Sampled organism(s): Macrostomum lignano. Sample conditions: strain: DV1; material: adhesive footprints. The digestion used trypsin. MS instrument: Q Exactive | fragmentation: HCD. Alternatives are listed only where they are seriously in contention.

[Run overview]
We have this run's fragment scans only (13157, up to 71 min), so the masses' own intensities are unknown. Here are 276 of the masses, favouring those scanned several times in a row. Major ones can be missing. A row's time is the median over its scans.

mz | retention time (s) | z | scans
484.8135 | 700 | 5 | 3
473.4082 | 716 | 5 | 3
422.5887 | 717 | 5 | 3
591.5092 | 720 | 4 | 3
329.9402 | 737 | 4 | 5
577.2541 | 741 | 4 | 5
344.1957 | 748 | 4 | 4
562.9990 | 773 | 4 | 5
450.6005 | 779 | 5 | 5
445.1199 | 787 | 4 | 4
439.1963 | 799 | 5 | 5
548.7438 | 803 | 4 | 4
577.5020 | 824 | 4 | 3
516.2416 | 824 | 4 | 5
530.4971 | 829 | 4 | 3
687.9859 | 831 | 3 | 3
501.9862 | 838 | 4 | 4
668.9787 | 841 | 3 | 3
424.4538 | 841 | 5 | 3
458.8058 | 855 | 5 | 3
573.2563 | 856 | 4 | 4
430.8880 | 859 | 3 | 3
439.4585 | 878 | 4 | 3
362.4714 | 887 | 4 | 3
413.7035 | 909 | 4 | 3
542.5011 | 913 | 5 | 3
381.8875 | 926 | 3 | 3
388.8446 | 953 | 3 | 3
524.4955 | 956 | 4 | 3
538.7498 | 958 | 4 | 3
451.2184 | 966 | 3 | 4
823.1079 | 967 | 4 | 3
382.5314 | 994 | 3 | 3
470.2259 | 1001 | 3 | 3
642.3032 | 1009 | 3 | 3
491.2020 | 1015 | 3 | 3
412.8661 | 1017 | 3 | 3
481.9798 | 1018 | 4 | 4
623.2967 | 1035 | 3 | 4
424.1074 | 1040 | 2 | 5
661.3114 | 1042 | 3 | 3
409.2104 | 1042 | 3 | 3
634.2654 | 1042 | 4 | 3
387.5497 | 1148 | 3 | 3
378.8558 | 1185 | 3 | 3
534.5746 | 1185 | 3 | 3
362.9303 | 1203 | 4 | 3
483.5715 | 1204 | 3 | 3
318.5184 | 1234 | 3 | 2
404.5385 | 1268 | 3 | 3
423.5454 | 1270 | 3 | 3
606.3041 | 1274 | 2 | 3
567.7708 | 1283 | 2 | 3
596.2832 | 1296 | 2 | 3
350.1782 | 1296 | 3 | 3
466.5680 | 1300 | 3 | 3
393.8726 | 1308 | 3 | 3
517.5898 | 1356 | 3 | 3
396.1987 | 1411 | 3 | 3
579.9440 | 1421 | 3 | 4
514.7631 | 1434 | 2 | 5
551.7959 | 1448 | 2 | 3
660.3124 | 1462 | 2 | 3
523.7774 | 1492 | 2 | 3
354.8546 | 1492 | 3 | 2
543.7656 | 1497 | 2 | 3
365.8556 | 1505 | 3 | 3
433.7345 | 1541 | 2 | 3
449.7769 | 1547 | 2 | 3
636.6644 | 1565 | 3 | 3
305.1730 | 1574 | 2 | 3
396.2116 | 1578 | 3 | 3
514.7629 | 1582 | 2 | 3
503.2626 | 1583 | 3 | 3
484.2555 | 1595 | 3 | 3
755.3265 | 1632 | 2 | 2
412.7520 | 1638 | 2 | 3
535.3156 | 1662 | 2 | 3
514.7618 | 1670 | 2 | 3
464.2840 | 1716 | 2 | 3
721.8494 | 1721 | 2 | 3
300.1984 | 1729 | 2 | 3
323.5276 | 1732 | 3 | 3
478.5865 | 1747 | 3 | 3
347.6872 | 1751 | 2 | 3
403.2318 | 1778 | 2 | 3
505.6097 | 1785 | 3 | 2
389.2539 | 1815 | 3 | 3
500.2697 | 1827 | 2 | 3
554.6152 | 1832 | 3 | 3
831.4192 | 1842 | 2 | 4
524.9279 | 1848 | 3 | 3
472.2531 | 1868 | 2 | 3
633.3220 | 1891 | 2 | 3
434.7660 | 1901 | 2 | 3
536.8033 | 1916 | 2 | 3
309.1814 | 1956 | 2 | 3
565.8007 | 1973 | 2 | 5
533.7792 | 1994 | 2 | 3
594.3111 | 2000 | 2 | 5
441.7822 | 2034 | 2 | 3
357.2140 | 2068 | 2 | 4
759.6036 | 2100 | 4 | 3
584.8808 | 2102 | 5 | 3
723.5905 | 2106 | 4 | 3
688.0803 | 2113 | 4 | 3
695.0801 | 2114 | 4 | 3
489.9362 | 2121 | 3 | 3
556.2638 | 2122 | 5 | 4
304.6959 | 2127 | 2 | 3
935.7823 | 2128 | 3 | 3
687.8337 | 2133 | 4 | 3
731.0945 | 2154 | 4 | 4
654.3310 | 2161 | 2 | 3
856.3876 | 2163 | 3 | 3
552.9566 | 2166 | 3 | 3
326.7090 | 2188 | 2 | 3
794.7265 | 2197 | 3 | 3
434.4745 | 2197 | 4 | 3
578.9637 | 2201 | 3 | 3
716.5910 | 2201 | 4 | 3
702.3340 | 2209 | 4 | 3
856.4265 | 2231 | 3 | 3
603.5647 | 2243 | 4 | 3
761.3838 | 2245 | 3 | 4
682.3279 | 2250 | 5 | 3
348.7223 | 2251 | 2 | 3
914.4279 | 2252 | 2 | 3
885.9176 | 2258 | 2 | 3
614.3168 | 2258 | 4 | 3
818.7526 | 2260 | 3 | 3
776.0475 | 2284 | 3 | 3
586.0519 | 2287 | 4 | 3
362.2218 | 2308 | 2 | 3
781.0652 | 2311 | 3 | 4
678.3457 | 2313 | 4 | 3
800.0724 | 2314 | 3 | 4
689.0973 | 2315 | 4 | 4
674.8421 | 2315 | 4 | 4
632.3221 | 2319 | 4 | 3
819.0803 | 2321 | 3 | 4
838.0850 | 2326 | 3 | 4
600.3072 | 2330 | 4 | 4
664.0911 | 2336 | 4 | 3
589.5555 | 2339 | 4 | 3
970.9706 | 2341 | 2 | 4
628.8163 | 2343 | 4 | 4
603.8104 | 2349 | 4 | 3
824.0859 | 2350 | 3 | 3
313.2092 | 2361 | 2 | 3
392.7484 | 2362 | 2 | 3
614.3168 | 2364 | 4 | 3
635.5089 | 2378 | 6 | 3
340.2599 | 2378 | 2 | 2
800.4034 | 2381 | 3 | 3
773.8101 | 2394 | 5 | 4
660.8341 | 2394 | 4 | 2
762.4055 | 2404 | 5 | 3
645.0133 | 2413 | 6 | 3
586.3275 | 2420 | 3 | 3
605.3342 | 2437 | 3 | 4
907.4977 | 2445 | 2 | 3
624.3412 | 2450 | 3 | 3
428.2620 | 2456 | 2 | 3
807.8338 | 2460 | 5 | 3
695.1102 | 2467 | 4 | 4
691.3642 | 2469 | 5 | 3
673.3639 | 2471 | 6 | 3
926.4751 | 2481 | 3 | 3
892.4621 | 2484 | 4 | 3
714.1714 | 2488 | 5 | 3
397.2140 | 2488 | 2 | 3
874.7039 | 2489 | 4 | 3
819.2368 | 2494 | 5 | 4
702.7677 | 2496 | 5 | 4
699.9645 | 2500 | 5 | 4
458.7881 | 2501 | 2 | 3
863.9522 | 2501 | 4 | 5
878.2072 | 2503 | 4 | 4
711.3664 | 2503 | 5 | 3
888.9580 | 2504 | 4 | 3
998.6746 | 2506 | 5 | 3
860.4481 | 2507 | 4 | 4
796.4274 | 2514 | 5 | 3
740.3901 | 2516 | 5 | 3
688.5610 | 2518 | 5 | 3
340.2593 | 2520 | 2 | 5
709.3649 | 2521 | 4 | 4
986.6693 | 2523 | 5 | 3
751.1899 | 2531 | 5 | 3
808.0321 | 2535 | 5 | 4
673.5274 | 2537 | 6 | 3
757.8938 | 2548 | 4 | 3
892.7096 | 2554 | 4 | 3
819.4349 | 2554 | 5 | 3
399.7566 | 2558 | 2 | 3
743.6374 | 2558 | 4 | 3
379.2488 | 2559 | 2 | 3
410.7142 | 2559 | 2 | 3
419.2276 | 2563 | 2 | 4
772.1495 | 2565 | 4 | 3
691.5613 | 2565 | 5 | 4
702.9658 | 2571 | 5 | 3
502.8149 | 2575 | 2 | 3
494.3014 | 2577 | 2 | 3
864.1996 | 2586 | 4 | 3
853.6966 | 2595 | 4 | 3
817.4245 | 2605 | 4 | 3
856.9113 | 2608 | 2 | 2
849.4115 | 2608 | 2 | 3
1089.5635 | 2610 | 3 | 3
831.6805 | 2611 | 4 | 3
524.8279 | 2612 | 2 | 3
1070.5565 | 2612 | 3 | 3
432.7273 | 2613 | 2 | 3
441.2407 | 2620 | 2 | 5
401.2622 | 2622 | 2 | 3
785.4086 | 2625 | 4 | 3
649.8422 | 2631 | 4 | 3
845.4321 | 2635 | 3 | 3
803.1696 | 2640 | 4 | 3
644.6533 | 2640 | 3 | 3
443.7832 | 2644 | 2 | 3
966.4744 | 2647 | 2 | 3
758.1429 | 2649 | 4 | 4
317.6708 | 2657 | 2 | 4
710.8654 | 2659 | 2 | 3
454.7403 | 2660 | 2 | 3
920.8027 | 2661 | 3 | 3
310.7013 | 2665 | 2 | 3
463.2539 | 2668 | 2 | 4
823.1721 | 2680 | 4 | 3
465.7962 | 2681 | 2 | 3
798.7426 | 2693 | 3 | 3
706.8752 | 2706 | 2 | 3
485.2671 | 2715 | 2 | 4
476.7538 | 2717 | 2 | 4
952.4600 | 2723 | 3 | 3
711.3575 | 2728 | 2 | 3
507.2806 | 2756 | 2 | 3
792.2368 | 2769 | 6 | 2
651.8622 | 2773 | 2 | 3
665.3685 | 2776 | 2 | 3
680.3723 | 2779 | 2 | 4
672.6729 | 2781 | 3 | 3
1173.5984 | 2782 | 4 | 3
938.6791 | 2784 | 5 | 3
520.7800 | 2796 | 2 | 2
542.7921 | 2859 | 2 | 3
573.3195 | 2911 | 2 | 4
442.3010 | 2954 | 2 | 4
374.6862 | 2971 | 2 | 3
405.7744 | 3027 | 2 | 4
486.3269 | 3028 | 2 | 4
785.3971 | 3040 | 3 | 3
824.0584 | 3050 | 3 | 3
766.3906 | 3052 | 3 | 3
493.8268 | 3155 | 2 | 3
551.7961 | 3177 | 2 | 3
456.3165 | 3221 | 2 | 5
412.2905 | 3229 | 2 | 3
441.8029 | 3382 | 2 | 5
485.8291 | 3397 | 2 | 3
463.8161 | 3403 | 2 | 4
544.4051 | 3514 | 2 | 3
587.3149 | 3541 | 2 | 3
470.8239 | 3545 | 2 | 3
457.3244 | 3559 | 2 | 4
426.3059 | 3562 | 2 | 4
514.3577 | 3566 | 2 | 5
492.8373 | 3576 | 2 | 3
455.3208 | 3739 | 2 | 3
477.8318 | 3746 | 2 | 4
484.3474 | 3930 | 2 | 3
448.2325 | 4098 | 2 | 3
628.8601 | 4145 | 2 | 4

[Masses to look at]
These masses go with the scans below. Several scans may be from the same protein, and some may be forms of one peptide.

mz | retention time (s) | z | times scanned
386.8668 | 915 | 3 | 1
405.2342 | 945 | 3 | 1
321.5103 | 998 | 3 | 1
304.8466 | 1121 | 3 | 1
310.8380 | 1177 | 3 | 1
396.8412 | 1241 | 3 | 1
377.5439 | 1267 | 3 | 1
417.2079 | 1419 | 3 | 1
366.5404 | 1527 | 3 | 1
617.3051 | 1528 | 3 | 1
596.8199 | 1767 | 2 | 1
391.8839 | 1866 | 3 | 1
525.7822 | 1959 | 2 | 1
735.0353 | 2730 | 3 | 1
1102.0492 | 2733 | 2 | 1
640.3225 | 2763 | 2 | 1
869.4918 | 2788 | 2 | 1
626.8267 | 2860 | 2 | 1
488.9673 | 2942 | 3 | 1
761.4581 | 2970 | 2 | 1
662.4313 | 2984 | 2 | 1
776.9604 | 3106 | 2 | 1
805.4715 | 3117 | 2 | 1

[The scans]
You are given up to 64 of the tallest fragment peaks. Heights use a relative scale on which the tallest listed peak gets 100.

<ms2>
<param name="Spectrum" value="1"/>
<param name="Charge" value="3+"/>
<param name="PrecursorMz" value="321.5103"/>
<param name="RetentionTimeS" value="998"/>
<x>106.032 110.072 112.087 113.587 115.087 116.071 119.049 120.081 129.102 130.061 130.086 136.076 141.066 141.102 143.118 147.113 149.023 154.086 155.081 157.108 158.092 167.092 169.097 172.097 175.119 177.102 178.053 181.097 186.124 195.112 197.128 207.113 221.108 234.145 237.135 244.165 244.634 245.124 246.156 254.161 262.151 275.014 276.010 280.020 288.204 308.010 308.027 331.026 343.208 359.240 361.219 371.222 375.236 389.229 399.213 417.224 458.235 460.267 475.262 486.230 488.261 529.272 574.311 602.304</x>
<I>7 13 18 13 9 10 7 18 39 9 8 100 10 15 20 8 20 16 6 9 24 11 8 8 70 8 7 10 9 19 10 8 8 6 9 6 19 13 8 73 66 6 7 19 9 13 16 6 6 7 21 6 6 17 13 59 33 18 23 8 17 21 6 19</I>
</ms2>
Ion assignments:
112.087: immonium R-NH3
136.076: immonium Y
157.108: y1-H2O
158.092: y1-NH3
175.119: y1
237.135: b2-NH3
244.634: b4^2+
245.124: y2-NH3
254.161: b2
262.151: y2
343.208: y3-H2O
361.219: y3
389.229: a3
399.213: b3-H2O
417.224: b3
458.235: y4-NH3
460.267: a4
475.262: y4
488.261: b4
529.272: y5-NH3
574.311: a5
602.304: b5
Rank 1: RPYANVSR - 99%

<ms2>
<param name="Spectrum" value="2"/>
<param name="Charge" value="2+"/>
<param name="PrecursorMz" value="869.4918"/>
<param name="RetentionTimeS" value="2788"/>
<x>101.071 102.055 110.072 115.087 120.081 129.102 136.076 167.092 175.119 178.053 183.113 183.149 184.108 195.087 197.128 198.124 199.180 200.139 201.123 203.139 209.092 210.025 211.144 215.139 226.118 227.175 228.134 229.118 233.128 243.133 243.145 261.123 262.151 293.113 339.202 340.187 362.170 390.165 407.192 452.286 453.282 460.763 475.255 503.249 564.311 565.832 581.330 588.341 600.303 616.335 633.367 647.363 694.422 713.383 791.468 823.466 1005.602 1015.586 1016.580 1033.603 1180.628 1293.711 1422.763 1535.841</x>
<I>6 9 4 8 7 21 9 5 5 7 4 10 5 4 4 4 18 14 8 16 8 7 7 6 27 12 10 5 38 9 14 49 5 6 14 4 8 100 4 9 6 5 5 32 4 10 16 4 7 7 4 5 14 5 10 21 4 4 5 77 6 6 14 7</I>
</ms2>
Ion assignments:
101.071: immonium Q
102.055: immonium E
136.076: immonium Y
203.139: y2
226.118: b2-NH3
243.145: b2
339.202: internal PQL
340.187: internal LEP
390.165: internal PYE
452.286: internal PQLL
460.763: b8^2+
503.249: internal LPYE
564.311: b5-NH3
565.832: b10^2+
581.330: internal PQLLE
600.303: internal PLPYE
616.335: internal PYELI
647.363: b11^2+
694.422: b6
713.383: internal PLPYEL
823.466: b7
1005.602: a9
1015.586: b9-H2O
1016.580: b9-NH3
1033.603: b9
1293.711: b11
1422.763: b12
1535.841: b13
Rank 1: NKPQLLEPLPYELIA - 99%

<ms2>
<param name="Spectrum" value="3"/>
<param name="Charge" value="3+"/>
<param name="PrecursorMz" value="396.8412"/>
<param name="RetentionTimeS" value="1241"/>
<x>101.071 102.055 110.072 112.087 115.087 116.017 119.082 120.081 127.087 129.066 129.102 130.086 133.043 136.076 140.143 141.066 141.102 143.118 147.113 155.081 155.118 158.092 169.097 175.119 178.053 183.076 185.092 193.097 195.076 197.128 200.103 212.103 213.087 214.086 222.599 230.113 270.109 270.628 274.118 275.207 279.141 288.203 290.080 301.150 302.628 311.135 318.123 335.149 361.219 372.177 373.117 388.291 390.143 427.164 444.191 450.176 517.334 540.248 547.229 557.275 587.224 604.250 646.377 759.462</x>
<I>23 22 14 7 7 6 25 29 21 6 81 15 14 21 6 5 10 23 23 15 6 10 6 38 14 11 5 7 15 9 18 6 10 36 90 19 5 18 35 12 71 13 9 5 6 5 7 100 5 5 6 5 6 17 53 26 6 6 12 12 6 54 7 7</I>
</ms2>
Ion assignments: nothing assigned
Rank 1: unidentified

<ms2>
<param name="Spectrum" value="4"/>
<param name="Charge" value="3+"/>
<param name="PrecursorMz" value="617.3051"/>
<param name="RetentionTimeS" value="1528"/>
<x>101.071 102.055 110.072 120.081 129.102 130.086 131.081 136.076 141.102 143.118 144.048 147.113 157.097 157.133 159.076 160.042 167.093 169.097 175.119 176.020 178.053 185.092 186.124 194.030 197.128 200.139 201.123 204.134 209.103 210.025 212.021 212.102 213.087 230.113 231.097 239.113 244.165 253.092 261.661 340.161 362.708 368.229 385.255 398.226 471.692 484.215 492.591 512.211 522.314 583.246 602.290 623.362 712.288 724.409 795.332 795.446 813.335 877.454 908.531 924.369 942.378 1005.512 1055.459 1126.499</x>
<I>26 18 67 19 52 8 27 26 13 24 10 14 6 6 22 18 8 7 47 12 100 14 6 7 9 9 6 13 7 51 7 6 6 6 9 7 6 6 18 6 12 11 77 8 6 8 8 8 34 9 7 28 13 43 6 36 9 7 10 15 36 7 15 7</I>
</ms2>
Ion assignments:
102.055: immonium E
110.072: immonium H
131.081: a2
159.076: b2
175.119: y1
209.103: internal HA
213.087: internal ET-H2O
231.097: internal ET
239.113: internal TH
253.092: internal DH
261.661: y4^2+
340.161: internal TTH
362.708: y6^2+
368.229: y3-NH3
385.255: y3
398.226: y7^2+
471.692: b9^2+
484.215: a5
512.211: b5
522.314: y4
583.246: b6
623.362: y5
712.288: b7
724.409: y6
795.332: b8-H2O
795.446: y7
813.335: b8
908.531: y8
924.369: b9-H2O
942.378: b9
1055.459: b10
1126.499: b11
Rank 1: SATDHAETELATTHPIR - 99%

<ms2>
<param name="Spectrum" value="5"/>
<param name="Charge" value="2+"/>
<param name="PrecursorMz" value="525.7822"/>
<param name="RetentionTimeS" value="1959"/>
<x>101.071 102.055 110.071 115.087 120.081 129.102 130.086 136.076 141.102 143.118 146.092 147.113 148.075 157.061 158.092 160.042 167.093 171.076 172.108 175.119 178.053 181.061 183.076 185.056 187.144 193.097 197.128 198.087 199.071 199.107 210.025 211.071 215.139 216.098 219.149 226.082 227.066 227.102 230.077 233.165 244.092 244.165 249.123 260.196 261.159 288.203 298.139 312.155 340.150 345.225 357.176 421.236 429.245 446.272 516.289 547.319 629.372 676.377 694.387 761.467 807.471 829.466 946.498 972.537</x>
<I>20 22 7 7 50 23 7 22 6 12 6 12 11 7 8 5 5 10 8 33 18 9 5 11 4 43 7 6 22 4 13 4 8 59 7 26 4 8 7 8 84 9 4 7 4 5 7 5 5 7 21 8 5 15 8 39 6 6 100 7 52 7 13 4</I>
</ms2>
Ion assignments:
102.055: immonium E
120.081: immonium F
158.092: y1-NH3
175.119: y1
216.098: a2
226.082: b2-H2O
227.066: b2-NH3
233.165: internal IF-CO
244.092: b2
249.123: internal FT
261.159: internal IF
288.203: y2
340.150: b3-NH3
345.225: y3
357.176: b3
429.245: y4-NH3
446.272: y4
547.319: y5
676.377: y6-H2O
694.387: y6
807.471: y7
Rank 1: NEIFTTGLR - 99%

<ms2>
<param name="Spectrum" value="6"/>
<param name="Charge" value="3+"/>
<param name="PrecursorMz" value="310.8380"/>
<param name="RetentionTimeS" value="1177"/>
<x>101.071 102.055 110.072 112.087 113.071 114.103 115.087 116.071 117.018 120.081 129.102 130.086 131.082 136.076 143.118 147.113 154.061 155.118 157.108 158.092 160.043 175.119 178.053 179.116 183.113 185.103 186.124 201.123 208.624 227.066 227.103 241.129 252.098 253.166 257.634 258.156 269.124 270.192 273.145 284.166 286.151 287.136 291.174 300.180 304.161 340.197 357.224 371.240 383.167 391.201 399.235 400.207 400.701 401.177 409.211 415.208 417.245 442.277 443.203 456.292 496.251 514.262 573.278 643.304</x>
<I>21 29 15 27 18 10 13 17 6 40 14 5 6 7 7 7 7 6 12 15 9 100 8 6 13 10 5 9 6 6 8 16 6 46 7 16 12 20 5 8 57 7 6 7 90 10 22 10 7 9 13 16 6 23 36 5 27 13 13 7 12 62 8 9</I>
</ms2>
Ion assignments:
102.055: immonium E
112.087: immonium R-NH3
157.108: y1-H2O
158.092: y1-NH3
175.119: y1
253.166: b2-NH3
257.634: b4^2+
270.192: b2
273.145: y6^3+
286.151: y2-H2O
287.136: y2-NH3
304.161: y2
371.240: a3
383.167: internal RED-H2O
399.235: b3
400.207: y6-H2O^2+
400.701: y6-NH3^2+
401.177: internal RED
409.211: y6^2+
417.245: y3
496.251: b4-H2O
514.262: b4
643.304: y5-H2O
Rank 1: LREDLER - 90%

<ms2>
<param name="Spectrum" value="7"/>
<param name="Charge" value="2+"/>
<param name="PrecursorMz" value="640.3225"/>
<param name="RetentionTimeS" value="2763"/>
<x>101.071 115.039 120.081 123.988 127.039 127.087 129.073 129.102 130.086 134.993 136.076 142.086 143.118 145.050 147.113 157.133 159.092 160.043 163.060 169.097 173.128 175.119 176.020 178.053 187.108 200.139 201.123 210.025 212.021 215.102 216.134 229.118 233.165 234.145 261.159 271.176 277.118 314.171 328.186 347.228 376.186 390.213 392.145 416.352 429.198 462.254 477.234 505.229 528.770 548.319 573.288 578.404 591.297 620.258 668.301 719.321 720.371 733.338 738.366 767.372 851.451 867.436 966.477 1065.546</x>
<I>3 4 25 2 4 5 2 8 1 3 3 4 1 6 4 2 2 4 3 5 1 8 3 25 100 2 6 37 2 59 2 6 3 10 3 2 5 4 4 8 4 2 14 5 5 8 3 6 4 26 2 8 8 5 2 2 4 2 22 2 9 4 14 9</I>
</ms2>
Ion assignments:
120.081: immonium F
129.102: y1-H2O
130.086: y1-NH3
147.113: y1
173.128: internal IS-CO
187.108: a2
201.123: internal IS
215.102: b2
216.134: y2-H2O
229.118: internal DI
233.165: internal IF-CO
234.145: y2
261.159: internal IF
277.118: internal FE
314.171: b3
328.186: internal VDI
347.228: y3
376.186: internal DIF
392.145: internal FED
429.198: b4
462.254: y4
505.229: internal DIFE
573.288: y5-H2O
591.297: y5
738.366: y6
851.451: y7
966.477: y8
1065.546: y9
Rank 1: DVVDIFEDISK - 99%

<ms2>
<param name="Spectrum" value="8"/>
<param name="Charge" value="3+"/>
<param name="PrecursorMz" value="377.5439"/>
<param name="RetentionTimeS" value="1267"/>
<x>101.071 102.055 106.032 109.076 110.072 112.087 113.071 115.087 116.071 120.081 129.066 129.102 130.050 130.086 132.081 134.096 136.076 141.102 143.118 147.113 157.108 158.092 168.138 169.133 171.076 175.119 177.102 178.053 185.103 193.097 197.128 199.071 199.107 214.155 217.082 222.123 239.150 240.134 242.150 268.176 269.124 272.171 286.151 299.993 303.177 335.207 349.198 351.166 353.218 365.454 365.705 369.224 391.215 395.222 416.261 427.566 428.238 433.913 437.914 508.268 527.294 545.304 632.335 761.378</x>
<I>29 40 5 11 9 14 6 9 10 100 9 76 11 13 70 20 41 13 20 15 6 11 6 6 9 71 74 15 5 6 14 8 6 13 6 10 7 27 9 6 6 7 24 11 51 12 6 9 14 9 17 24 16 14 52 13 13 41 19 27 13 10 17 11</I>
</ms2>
Ion assignments:
101.071: a1
102.055: immonium E
112.087: immonium R-NH3
120.081: b2-H2O^2+
157.108: y1-H2O
158.092: y1-NH3
175.119: y1
239.150: b2-H2O
240.134: b2-NH3
286.151: y2-NH3
303.177: y2
353.218: b3-NH3
416.261: y3
527.294: y4-H2O
545.304: y4
632.335: y5
761.378: y6
Rank 1: QKIESELQR - 99%

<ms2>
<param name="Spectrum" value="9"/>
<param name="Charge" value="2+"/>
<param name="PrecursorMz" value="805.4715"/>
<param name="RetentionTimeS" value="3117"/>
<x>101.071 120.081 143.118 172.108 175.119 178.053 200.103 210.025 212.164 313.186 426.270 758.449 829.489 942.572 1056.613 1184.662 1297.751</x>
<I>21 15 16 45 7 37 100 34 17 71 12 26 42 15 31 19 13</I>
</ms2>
Ion assignments:
101.071: a1
172.108: a2
175.119: y1
200.103: b2
313.186: b3
426.270: b4
758.449: y8
829.489: y9
942.572: y10
1056.613: y11
1184.662: y12
1297.751: y13
Rank 1: [Carbamidomethyl]-AALLQNLAGALTALGR - 70%

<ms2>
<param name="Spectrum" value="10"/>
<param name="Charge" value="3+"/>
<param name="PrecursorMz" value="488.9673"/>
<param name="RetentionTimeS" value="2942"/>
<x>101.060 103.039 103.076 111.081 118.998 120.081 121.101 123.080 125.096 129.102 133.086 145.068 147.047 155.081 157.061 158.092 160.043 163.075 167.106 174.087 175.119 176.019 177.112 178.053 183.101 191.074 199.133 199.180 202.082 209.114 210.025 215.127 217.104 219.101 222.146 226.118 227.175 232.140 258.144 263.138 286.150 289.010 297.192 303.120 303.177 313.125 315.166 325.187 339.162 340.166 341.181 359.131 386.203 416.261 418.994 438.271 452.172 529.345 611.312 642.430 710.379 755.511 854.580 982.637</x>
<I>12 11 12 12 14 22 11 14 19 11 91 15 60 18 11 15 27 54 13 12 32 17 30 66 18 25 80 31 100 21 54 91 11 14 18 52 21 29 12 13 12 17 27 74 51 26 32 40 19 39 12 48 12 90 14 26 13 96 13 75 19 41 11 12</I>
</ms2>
Ion assignments:
158.092: y1-NH3
174.087: a2
175.119: y1
202.082: b2
226.118: internal APG
232.140: y2
286.150: y3-NH3
303.177: y3
315.166: b3
325.187: internal PGAV
386.203: b4
416.261: y4
438.271: internal PGAVL
529.345: y5
611.312: b7
642.430: y6
710.379: b8
755.511: y7
854.580: y8
982.637: y10
Rank 1: SNLAPGAVLILLAGR - 99%

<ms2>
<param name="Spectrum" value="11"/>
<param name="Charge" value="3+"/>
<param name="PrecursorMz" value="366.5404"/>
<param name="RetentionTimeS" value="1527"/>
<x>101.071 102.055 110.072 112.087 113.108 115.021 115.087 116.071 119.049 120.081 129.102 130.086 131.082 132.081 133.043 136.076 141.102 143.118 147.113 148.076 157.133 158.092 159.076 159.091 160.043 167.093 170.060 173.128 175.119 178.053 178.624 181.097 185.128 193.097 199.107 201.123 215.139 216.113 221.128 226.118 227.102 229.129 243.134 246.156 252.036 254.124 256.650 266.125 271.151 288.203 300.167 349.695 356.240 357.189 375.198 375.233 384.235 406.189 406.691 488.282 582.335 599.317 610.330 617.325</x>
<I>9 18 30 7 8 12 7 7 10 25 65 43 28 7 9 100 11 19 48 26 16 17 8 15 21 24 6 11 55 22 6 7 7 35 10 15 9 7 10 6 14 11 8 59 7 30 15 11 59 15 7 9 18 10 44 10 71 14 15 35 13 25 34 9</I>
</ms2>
Ion assignments:
102.055: immonium E
112.087: immonium R-NH3
158.092: y1-NH3
175.119: y1
229.129: y2-NH3
246.156: y2
254.124: b2-NH3
271.151: b2
356.240: a3
357.189: y3-H2O
375.198: y3
384.235: b3
488.282: y4
582.335: a5
599.317: y5-H2O
610.330: b5
617.325: y5
Rank 1: NRIPELEAR - 99%

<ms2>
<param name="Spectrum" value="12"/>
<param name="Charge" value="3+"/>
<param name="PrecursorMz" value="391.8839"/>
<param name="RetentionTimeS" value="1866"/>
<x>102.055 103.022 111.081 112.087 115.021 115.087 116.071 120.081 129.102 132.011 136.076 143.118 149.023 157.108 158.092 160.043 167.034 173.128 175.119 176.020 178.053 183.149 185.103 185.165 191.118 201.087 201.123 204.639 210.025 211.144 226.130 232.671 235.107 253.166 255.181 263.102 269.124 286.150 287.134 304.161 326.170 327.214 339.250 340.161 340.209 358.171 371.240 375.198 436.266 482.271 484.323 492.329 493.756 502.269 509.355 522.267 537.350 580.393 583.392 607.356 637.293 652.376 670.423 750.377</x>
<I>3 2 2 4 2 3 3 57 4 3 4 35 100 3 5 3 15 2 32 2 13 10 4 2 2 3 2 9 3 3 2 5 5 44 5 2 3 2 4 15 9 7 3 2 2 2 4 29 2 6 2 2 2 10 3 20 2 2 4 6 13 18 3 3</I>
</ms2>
Ion assignments:
102.055: immonium E
112.087: immonium R-NH3
120.081: immonium F
143.118: a1
157.108: y1-H2O
158.092: y1-NH3
175.119: y1
183.149: internal PI-CO
201.087: internal AE
211.144: internal PI
235.107: internal DF-CO
263.102: internal DF
286.150: y2-H2O
287.134: y2-NH3
304.161: y2
326.170: internal PID
327.214: b2
358.171: y3-NH3
375.198: y3
482.271: internal RPID
493.756: y8-NH3^2+
502.269: y8^2+
509.355: a4
522.267: y4
537.350: b4
637.293: y5
652.376: b5
750.377: y6
Rank 1: [Carbamidomethyl]-LRPIDFAER - 85%

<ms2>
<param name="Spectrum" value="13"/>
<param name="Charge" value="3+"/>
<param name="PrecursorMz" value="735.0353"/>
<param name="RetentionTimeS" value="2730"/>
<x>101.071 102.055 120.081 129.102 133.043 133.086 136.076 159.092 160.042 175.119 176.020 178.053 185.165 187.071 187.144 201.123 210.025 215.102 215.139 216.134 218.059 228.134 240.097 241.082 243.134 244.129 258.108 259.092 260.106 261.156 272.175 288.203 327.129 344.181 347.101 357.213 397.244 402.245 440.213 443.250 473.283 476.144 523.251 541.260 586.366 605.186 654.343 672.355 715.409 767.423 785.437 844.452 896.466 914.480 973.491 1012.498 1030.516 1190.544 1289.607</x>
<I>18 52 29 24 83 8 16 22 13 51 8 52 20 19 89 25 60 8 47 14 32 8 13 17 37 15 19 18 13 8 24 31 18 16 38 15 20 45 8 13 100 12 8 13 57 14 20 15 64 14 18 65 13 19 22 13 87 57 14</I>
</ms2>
Ion assignments:
101.071: immonium Q
102.055: immonium E
133.043: immonium C(cam)
175.119: y1
187.071: internal GE
187.144: a2
201.123: internal SL
215.139: b2
218.059: internal C[Carbamidomethyl]G
228.134: internal NL
240.097: internal EQ-H2O
241.082: internal EE-H2O
243.134: internal IE
258.108: internal EQ
259.092: internal EE
260.106: internal VC[Carbamidomethyl]
288.203: y2
344.181: b3
347.101: internal C[Carbamidomethyl]GE
402.245: y3
443.250: internal SLLE
473.283: y4
476.144: internal C[Carbamidomethyl]GEE
541.260: b5-H2O
586.366: y5
654.343: b6-H2O
672.355: b6
715.409: y6
767.423: b7-H2O
785.437: b7
844.452: y7
896.466: b8-H2O
914.480: b8
973.491: y8
1012.498: y9-H2O
1030.516: y9
1190.544: y10
1289.607: y11
Rank 1: TIEQSLLEVC[Carbamidomethyl]GEEELANLR - 99%

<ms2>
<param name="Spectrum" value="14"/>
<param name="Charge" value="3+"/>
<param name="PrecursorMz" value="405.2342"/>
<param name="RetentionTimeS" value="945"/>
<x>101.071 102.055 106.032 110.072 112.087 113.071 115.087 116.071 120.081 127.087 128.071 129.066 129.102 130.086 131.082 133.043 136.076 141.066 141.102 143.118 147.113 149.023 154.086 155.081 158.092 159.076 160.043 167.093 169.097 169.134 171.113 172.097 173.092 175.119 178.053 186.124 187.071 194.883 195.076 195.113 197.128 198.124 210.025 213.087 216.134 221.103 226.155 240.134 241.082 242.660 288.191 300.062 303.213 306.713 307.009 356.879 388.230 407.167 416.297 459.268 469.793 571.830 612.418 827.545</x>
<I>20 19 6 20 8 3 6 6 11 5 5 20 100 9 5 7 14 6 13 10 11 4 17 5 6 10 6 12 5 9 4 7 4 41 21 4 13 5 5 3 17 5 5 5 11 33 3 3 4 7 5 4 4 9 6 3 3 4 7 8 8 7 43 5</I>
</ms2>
Ion assignments:
101.071: a2
102.055: immonium E
112.087: immonium R-NH3
129.066: b2
158.092: y1-NH3
175.119: y1
303.213: y2
306.713: y5^2+
416.297: y3
469.793: y8-H2O^2+
571.830: y10^2+
612.418: y5
827.545: y7
Rank 1: AGEESKPVLKR - 99%

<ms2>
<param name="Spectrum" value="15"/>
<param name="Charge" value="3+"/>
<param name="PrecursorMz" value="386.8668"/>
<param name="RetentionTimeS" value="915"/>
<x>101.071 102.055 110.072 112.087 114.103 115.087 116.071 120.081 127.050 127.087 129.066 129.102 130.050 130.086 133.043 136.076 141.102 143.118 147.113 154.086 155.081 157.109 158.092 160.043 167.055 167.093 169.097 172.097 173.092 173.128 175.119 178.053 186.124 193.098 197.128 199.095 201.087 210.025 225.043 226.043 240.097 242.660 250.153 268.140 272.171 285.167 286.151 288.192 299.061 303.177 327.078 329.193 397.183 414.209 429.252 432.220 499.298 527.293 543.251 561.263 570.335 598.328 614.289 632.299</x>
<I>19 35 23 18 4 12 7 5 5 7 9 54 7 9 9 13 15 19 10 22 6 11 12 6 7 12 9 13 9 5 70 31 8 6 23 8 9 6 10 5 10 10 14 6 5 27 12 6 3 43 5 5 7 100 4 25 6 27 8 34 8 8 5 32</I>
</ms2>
Ion assignments:
101.071: immonium Q
102.055: immonium E
112.087: immonium R-NH3
157.109: y1-H2O
158.092: y1-NH3
173.092: internal AE-CO
175.119: y1
199.095: b3-NH3^2+
201.087: internal AE
268.140: b2-NH3
285.167: b2
286.151: y2-NH3
303.177: y2
397.183: b3-NH3
414.209: b3
432.220: y3
499.298: a4
527.293: b4
543.251: y4-H2O
561.263: y4
570.335: a5
598.328: b5
614.289: y5-H2O
632.299: y5
Rank 1: RQEIAEEQR - 99%

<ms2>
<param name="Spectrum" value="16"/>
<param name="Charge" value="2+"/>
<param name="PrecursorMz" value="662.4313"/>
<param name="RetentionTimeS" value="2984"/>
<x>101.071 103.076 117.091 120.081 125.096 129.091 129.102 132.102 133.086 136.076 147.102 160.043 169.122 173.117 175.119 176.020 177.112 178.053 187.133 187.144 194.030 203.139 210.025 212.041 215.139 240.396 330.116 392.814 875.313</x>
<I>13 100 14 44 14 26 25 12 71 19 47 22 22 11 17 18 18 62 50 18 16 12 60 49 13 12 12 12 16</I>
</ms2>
Ion assignments: nothing assigned
Rank 1: none found

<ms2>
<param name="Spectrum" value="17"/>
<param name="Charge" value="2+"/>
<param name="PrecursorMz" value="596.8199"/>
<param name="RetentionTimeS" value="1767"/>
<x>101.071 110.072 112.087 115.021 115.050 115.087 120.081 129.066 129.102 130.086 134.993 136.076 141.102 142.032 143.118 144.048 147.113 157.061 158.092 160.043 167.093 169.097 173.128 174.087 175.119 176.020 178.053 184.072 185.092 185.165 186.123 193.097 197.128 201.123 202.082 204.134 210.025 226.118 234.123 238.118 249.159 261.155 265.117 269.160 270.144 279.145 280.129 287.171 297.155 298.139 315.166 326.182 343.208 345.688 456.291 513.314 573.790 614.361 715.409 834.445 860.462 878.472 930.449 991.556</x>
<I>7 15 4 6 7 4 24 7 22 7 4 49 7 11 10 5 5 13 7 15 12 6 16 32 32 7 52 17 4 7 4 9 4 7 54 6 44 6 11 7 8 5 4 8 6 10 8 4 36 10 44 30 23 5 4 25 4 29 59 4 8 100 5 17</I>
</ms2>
Ion assignments:
112.087: immonium R-NH3
136.076: immonium Y
141.102: internal PA-CO
158.092: y1-NH3
169.097: internal PA
173.128: internal SI-CO
174.087: a2
175.119: y1
184.072: b2-H2O
201.123: internal SI
202.082: b2
265.117: internal YT
287.171: a3
297.155: b3-H2O
298.139: b3-NH3
315.166: b3
326.182: y3-NH3
343.208: y3
456.291: y4
513.314: y5
614.361: y6
715.409: y7
860.462: y8-H2O
878.472: y8
930.449: b9-NH3
991.556: y9
Rank 1: NSIYTTGLPAR - 99%

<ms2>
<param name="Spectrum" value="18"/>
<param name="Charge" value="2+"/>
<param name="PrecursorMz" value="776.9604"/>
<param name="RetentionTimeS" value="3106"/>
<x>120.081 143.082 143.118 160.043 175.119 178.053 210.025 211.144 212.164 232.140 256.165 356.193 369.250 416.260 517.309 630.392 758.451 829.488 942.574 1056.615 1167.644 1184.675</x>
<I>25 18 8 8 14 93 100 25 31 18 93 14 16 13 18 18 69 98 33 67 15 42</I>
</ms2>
Ion assignments:
143.082: b2
175.119: y1
232.140: y2
256.165: b3
356.193: internal LQN
369.250: b4
416.260: y4
517.309: y5
630.392: y6
758.451: y8
829.488: y9
942.574: y10
1056.615: y11
1167.644: y12-NH3
1184.675: y12
Rank 1: AALLQNLAGALTALGR - 99%

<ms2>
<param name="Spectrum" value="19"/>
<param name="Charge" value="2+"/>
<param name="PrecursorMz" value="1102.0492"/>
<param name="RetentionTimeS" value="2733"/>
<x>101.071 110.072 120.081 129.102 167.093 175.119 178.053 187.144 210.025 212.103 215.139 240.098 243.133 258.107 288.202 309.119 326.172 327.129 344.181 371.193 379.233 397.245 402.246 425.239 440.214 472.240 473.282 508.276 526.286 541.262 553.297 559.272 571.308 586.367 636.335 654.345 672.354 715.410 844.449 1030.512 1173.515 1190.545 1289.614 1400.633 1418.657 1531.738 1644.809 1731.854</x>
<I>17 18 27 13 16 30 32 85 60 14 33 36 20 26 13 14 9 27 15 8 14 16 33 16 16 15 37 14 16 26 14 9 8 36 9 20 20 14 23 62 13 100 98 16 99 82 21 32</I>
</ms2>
Same neutral mass as scan 13, at another charge and at about the same time. Recurring here: scan 13's y3, y4, y5, y6, y7, y9, y10 and y11.
Ion assignments:
101.071: immonium Q
175.119: y1
187.144: a2
215.139: b2
240.098: internal EQ-H2O
243.133: internal IE
258.107: internal EQ
288.202: y2
326.172: b3-H2O
344.181: b3
371.193: internal IEQ
402.246: y3
472.240: b4
473.282: y4
541.262: b5-H2O
559.272: b5
586.367: y5
654.345: b6-H2O
672.354: b6
715.410: y6
844.449: y7
1030.512: y9
1173.515: y10-NH3
1190.545: y10
1289.614: y11
1400.633: y12-H2O
1418.657: y12
1531.738: y13
1644.809: y14
1731.854: y15
Rank 1: TIEQSLLEVC[Carbamidomethyl]GEEELANLR - 99%

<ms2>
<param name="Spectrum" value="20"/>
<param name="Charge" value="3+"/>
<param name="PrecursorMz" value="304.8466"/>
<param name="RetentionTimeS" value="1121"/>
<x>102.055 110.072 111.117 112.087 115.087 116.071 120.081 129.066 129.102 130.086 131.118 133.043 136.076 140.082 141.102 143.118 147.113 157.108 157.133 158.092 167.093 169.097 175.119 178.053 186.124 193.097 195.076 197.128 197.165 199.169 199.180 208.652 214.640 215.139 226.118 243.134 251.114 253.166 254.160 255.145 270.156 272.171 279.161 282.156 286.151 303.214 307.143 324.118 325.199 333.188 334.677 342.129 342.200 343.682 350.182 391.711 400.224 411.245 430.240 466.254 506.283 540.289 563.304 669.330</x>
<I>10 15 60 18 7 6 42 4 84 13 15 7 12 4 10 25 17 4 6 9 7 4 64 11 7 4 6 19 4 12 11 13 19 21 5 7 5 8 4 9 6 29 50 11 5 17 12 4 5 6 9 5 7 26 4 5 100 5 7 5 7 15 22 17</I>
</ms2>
Ion assignments:
102.055: immonium E
112.087: immonium R-NH3
157.108: y1-H2O
158.092: y1-NH3
175.119: y1
199.180: a2
214.640: y3^2+
254.160: y2-H2O
255.145: y2-NH3
270.156: y4-H2O^2+
272.171: y2
279.161: y4^2+
334.677: y5-H2O^2+
343.682: y5^2+
391.711: y6-NH3^2+
400.224: y6^2+
411.245: y3-NH3
540.289: y4-NH3
669.330: y5-NH3
Rank 1: ILEERPR - 99%

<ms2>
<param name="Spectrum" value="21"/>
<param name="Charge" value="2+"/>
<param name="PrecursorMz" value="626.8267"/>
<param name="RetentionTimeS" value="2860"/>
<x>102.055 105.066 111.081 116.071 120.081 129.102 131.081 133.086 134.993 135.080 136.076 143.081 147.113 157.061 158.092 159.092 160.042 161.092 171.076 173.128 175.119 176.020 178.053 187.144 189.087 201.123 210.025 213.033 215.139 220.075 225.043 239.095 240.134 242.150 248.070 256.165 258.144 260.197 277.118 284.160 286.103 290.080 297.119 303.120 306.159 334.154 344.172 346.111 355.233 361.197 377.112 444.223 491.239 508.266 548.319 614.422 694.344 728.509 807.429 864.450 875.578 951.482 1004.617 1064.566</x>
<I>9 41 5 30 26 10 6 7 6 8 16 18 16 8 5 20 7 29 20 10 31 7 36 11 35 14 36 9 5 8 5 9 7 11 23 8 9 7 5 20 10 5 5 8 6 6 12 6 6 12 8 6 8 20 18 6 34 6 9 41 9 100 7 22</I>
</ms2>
Ion assignments:
120.081: immonium F
158.092: y1-NH3
159.092: immonium W
161.092: a2
171.076: b2-H2O
173.128: internal IS-CO
175.119: y1
187.144: internal TI-CO
189.087: b2
201.123: internal IS
215.139: internal TI
240.134: internal ISG-H2O
258.144: internal ISG
284.160: b3-H2O
306.159: internal WF-CO
334.154: internal WF
344.172: y2-NH3
361.197: y2
444.223: internal SGLW
491.239: y3-NH3
508.266: y3
694.344: y4
807.429: y5
864.450: y6
951.482: y7
1064.566: y8
Rank 1: STISGLWFWR - 99%

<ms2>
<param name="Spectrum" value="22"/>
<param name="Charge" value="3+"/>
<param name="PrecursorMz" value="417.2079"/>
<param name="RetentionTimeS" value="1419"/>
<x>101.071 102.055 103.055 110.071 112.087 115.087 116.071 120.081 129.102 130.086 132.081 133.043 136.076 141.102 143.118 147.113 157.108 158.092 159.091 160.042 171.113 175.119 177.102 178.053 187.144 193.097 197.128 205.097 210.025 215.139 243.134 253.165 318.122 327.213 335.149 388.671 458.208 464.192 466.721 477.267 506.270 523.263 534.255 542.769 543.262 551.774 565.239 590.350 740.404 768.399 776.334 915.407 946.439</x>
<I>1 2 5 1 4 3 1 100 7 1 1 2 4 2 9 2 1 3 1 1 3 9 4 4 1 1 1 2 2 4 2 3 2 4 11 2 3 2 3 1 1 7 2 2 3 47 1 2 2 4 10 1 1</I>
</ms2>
Ion assignments:
102.055: immonium E
112.087: immonium R-NH3
120.081: immonium F
133.043: immonium C(cam)
143.118: internal GI-CO
157.108: y1-H2O
158.092: y1-NH3
171.113: internal GI
175.119: y1
177.102: a2
205.097: b2
318.122: y2-NH3
327.213: internal GIR
335.149: y2
388.671: y6^2+
458.208: y7-NH3^2+
464.192: y3
466.721: y7^2+
523.263: y8^2+
542.769: y9-H2O^2+
543.262: y9-NH3^2+
551.774: y9^2+
565.239: y4
776.334: y6
915.407: y7-NH3
Rank 1: FGIRPNTEC[Carbamidomethyl]R - 99%

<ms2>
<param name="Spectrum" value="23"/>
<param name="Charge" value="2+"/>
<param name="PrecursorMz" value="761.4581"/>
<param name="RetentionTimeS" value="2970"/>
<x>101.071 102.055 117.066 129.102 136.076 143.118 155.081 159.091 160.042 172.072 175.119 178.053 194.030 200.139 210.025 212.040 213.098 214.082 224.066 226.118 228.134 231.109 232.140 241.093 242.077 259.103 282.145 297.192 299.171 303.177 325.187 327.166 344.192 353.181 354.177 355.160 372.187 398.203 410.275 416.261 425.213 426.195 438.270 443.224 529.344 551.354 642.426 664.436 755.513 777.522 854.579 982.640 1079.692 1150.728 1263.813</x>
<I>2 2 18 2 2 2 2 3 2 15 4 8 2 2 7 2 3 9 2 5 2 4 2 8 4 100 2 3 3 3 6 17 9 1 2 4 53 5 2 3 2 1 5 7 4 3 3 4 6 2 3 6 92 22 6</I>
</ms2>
Relative to scan 10, the neutral mass is about 57.02 Da heavier. Recurring here: scan 10's y2, y3, y4, y5, y6, y7, y8 and y10. Shifted by that mass: that scan's b2 to 259.103, b3 to 372.187, b4 to 443.224.
Ion assignments:
117.066: a1
155.081: internal PG
175.119: y1
200.139: internal NL-CO
226.118: internal APG
228.134: internal NL
231.109: a2
232.140: y2
241.093: b2-H2O
242.077: b2-NH3
259.103: b2
299.171: internal NLA
303.177: y3
325.187: internal PGAV
344.192: a3
354.177: b3-H2O
355.160: b3-NH3
372.187: b3
416.261: y4
425.213: b4-H2O
426.195: b4-NH3
438.270: internal PGAVL
443.224: b4
529.344: y5
551.354: internal PGAVLI
642.426: y6
755.513: y7
854.579: y8
982.640: y10
1079.692: y11
1150.728: y12
1263.813: y13
Rank 1: [Carbamidomethyl]-SNLAPGAVLILLAGR - 65%

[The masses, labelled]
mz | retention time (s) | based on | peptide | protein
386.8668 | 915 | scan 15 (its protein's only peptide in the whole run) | RQEIAEEQR | RIIa domain-containing protein (A0A1I8HS46) (rests on one peptide)
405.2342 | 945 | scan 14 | AGEESKPVLKR | Sodium/potassium-transporting ATPase subunit alpha (A0A267GWX4)
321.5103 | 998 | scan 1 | RPYANVSR | Uncharacterized protein (A0A267FZR0)
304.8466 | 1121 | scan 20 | ILEERPR | HECT domain-containing protein (A0A1I8HMT7)
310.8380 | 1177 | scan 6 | LREDLER | Small ribosomal subunit protein uS13 (A0A1I8F228)
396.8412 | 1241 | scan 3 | unlabelled | -
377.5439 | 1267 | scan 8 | QKIESELQR | 14_3_3 domain-containing protein (A0A1I8IT57)
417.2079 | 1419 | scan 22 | FGIRPNTEC[Carbamidomethyl]R | WSC domain-containing protein (A0A267EIJ4)
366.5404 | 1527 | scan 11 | NRIPELEAR | IF rod domain-containing protein (A0A267DRI3)
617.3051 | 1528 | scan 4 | SATDHAETELATTHPIR | 14_3_3 domain-containing protein (A0A1I8IT57)
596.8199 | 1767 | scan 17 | NSIYTTGLPAR | WSC domain-containing protein (A0A267EIJ4)
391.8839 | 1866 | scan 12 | [Carbamidomethyl]-LRPIDFAER | Large ribosomal subunit protein uL2 (A0A1I8GTW6)
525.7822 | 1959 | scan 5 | NEIFTTGLR | WSC domain-containing protein (A0A267EIJ4)
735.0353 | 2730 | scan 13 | TIEQSLLEVC[Carbamidomethyl]GEEELANLR | Radial spoke head protein 3 homolog (A0A1I8HW35)
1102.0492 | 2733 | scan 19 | TIEQSLLEVC[Carbamidomethyl]GEEELANLR | Radial spoke head protein 3 homolog (A0A1I8HW35)
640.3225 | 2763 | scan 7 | DVVDIFEDISK | HECT domain-containing protein (A0A1I8HMT7)
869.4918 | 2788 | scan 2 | NKPQLLEPLPYELIA | Uncharacterized protein (A0A267GBK5)
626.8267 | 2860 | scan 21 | STISGLWFWR | Uncharacterized protein (A0A267FZR0)
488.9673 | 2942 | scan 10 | SNLAPGAVLILLAGR | Large ribosomal subunit protein eL6 (A0A1I8J7E8)
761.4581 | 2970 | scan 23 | [Carbamidomethyl]-SNLAPGAVLILLAGR (uncertain) | Large ribosomal subunit protein eL6 (A0A1I8J7E8), if the peptide is right
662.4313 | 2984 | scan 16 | unlabelled | -
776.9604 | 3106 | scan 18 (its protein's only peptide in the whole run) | AALLQNLAGALTALGR | Uncharacterized protein (A0A267G222) (rests on one peptide)
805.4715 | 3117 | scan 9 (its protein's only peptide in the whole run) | [Carbamidomethyl]-AALLQNLAGALTALGR (uncertain) | Uncharacterized protein (A0A267G222), if the peptide is right (rests on one peptide)

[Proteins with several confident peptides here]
- Scans 1 and 21: 2 peptides of Uncharacterized protein (BOX15_Mlig012955g1, A0A267FZR0). These scans cover residues 176-183 and 360-369 of its 427 residues.
- Scans 4 and 8: 2 peptides of 14_3_3 domain-containing protein (A0A1I8IT57). These scans cover residues 98-106 and 165-181 of its 367 residues.
- Scans 5, 17 and 22: 3 peptides of WSC domain-containing protein (BOX15_Mlig020147g1, A0A267EIJ4). These scans cover residues 218-228, 1627-1635 and 1899-1908 of its 4054 residues.
- Scans 7 and 20: 2 peptides of HECT domain-containing protein (A0A1I8HMT7). These scans cover residues 707-724 of its 1179 residues.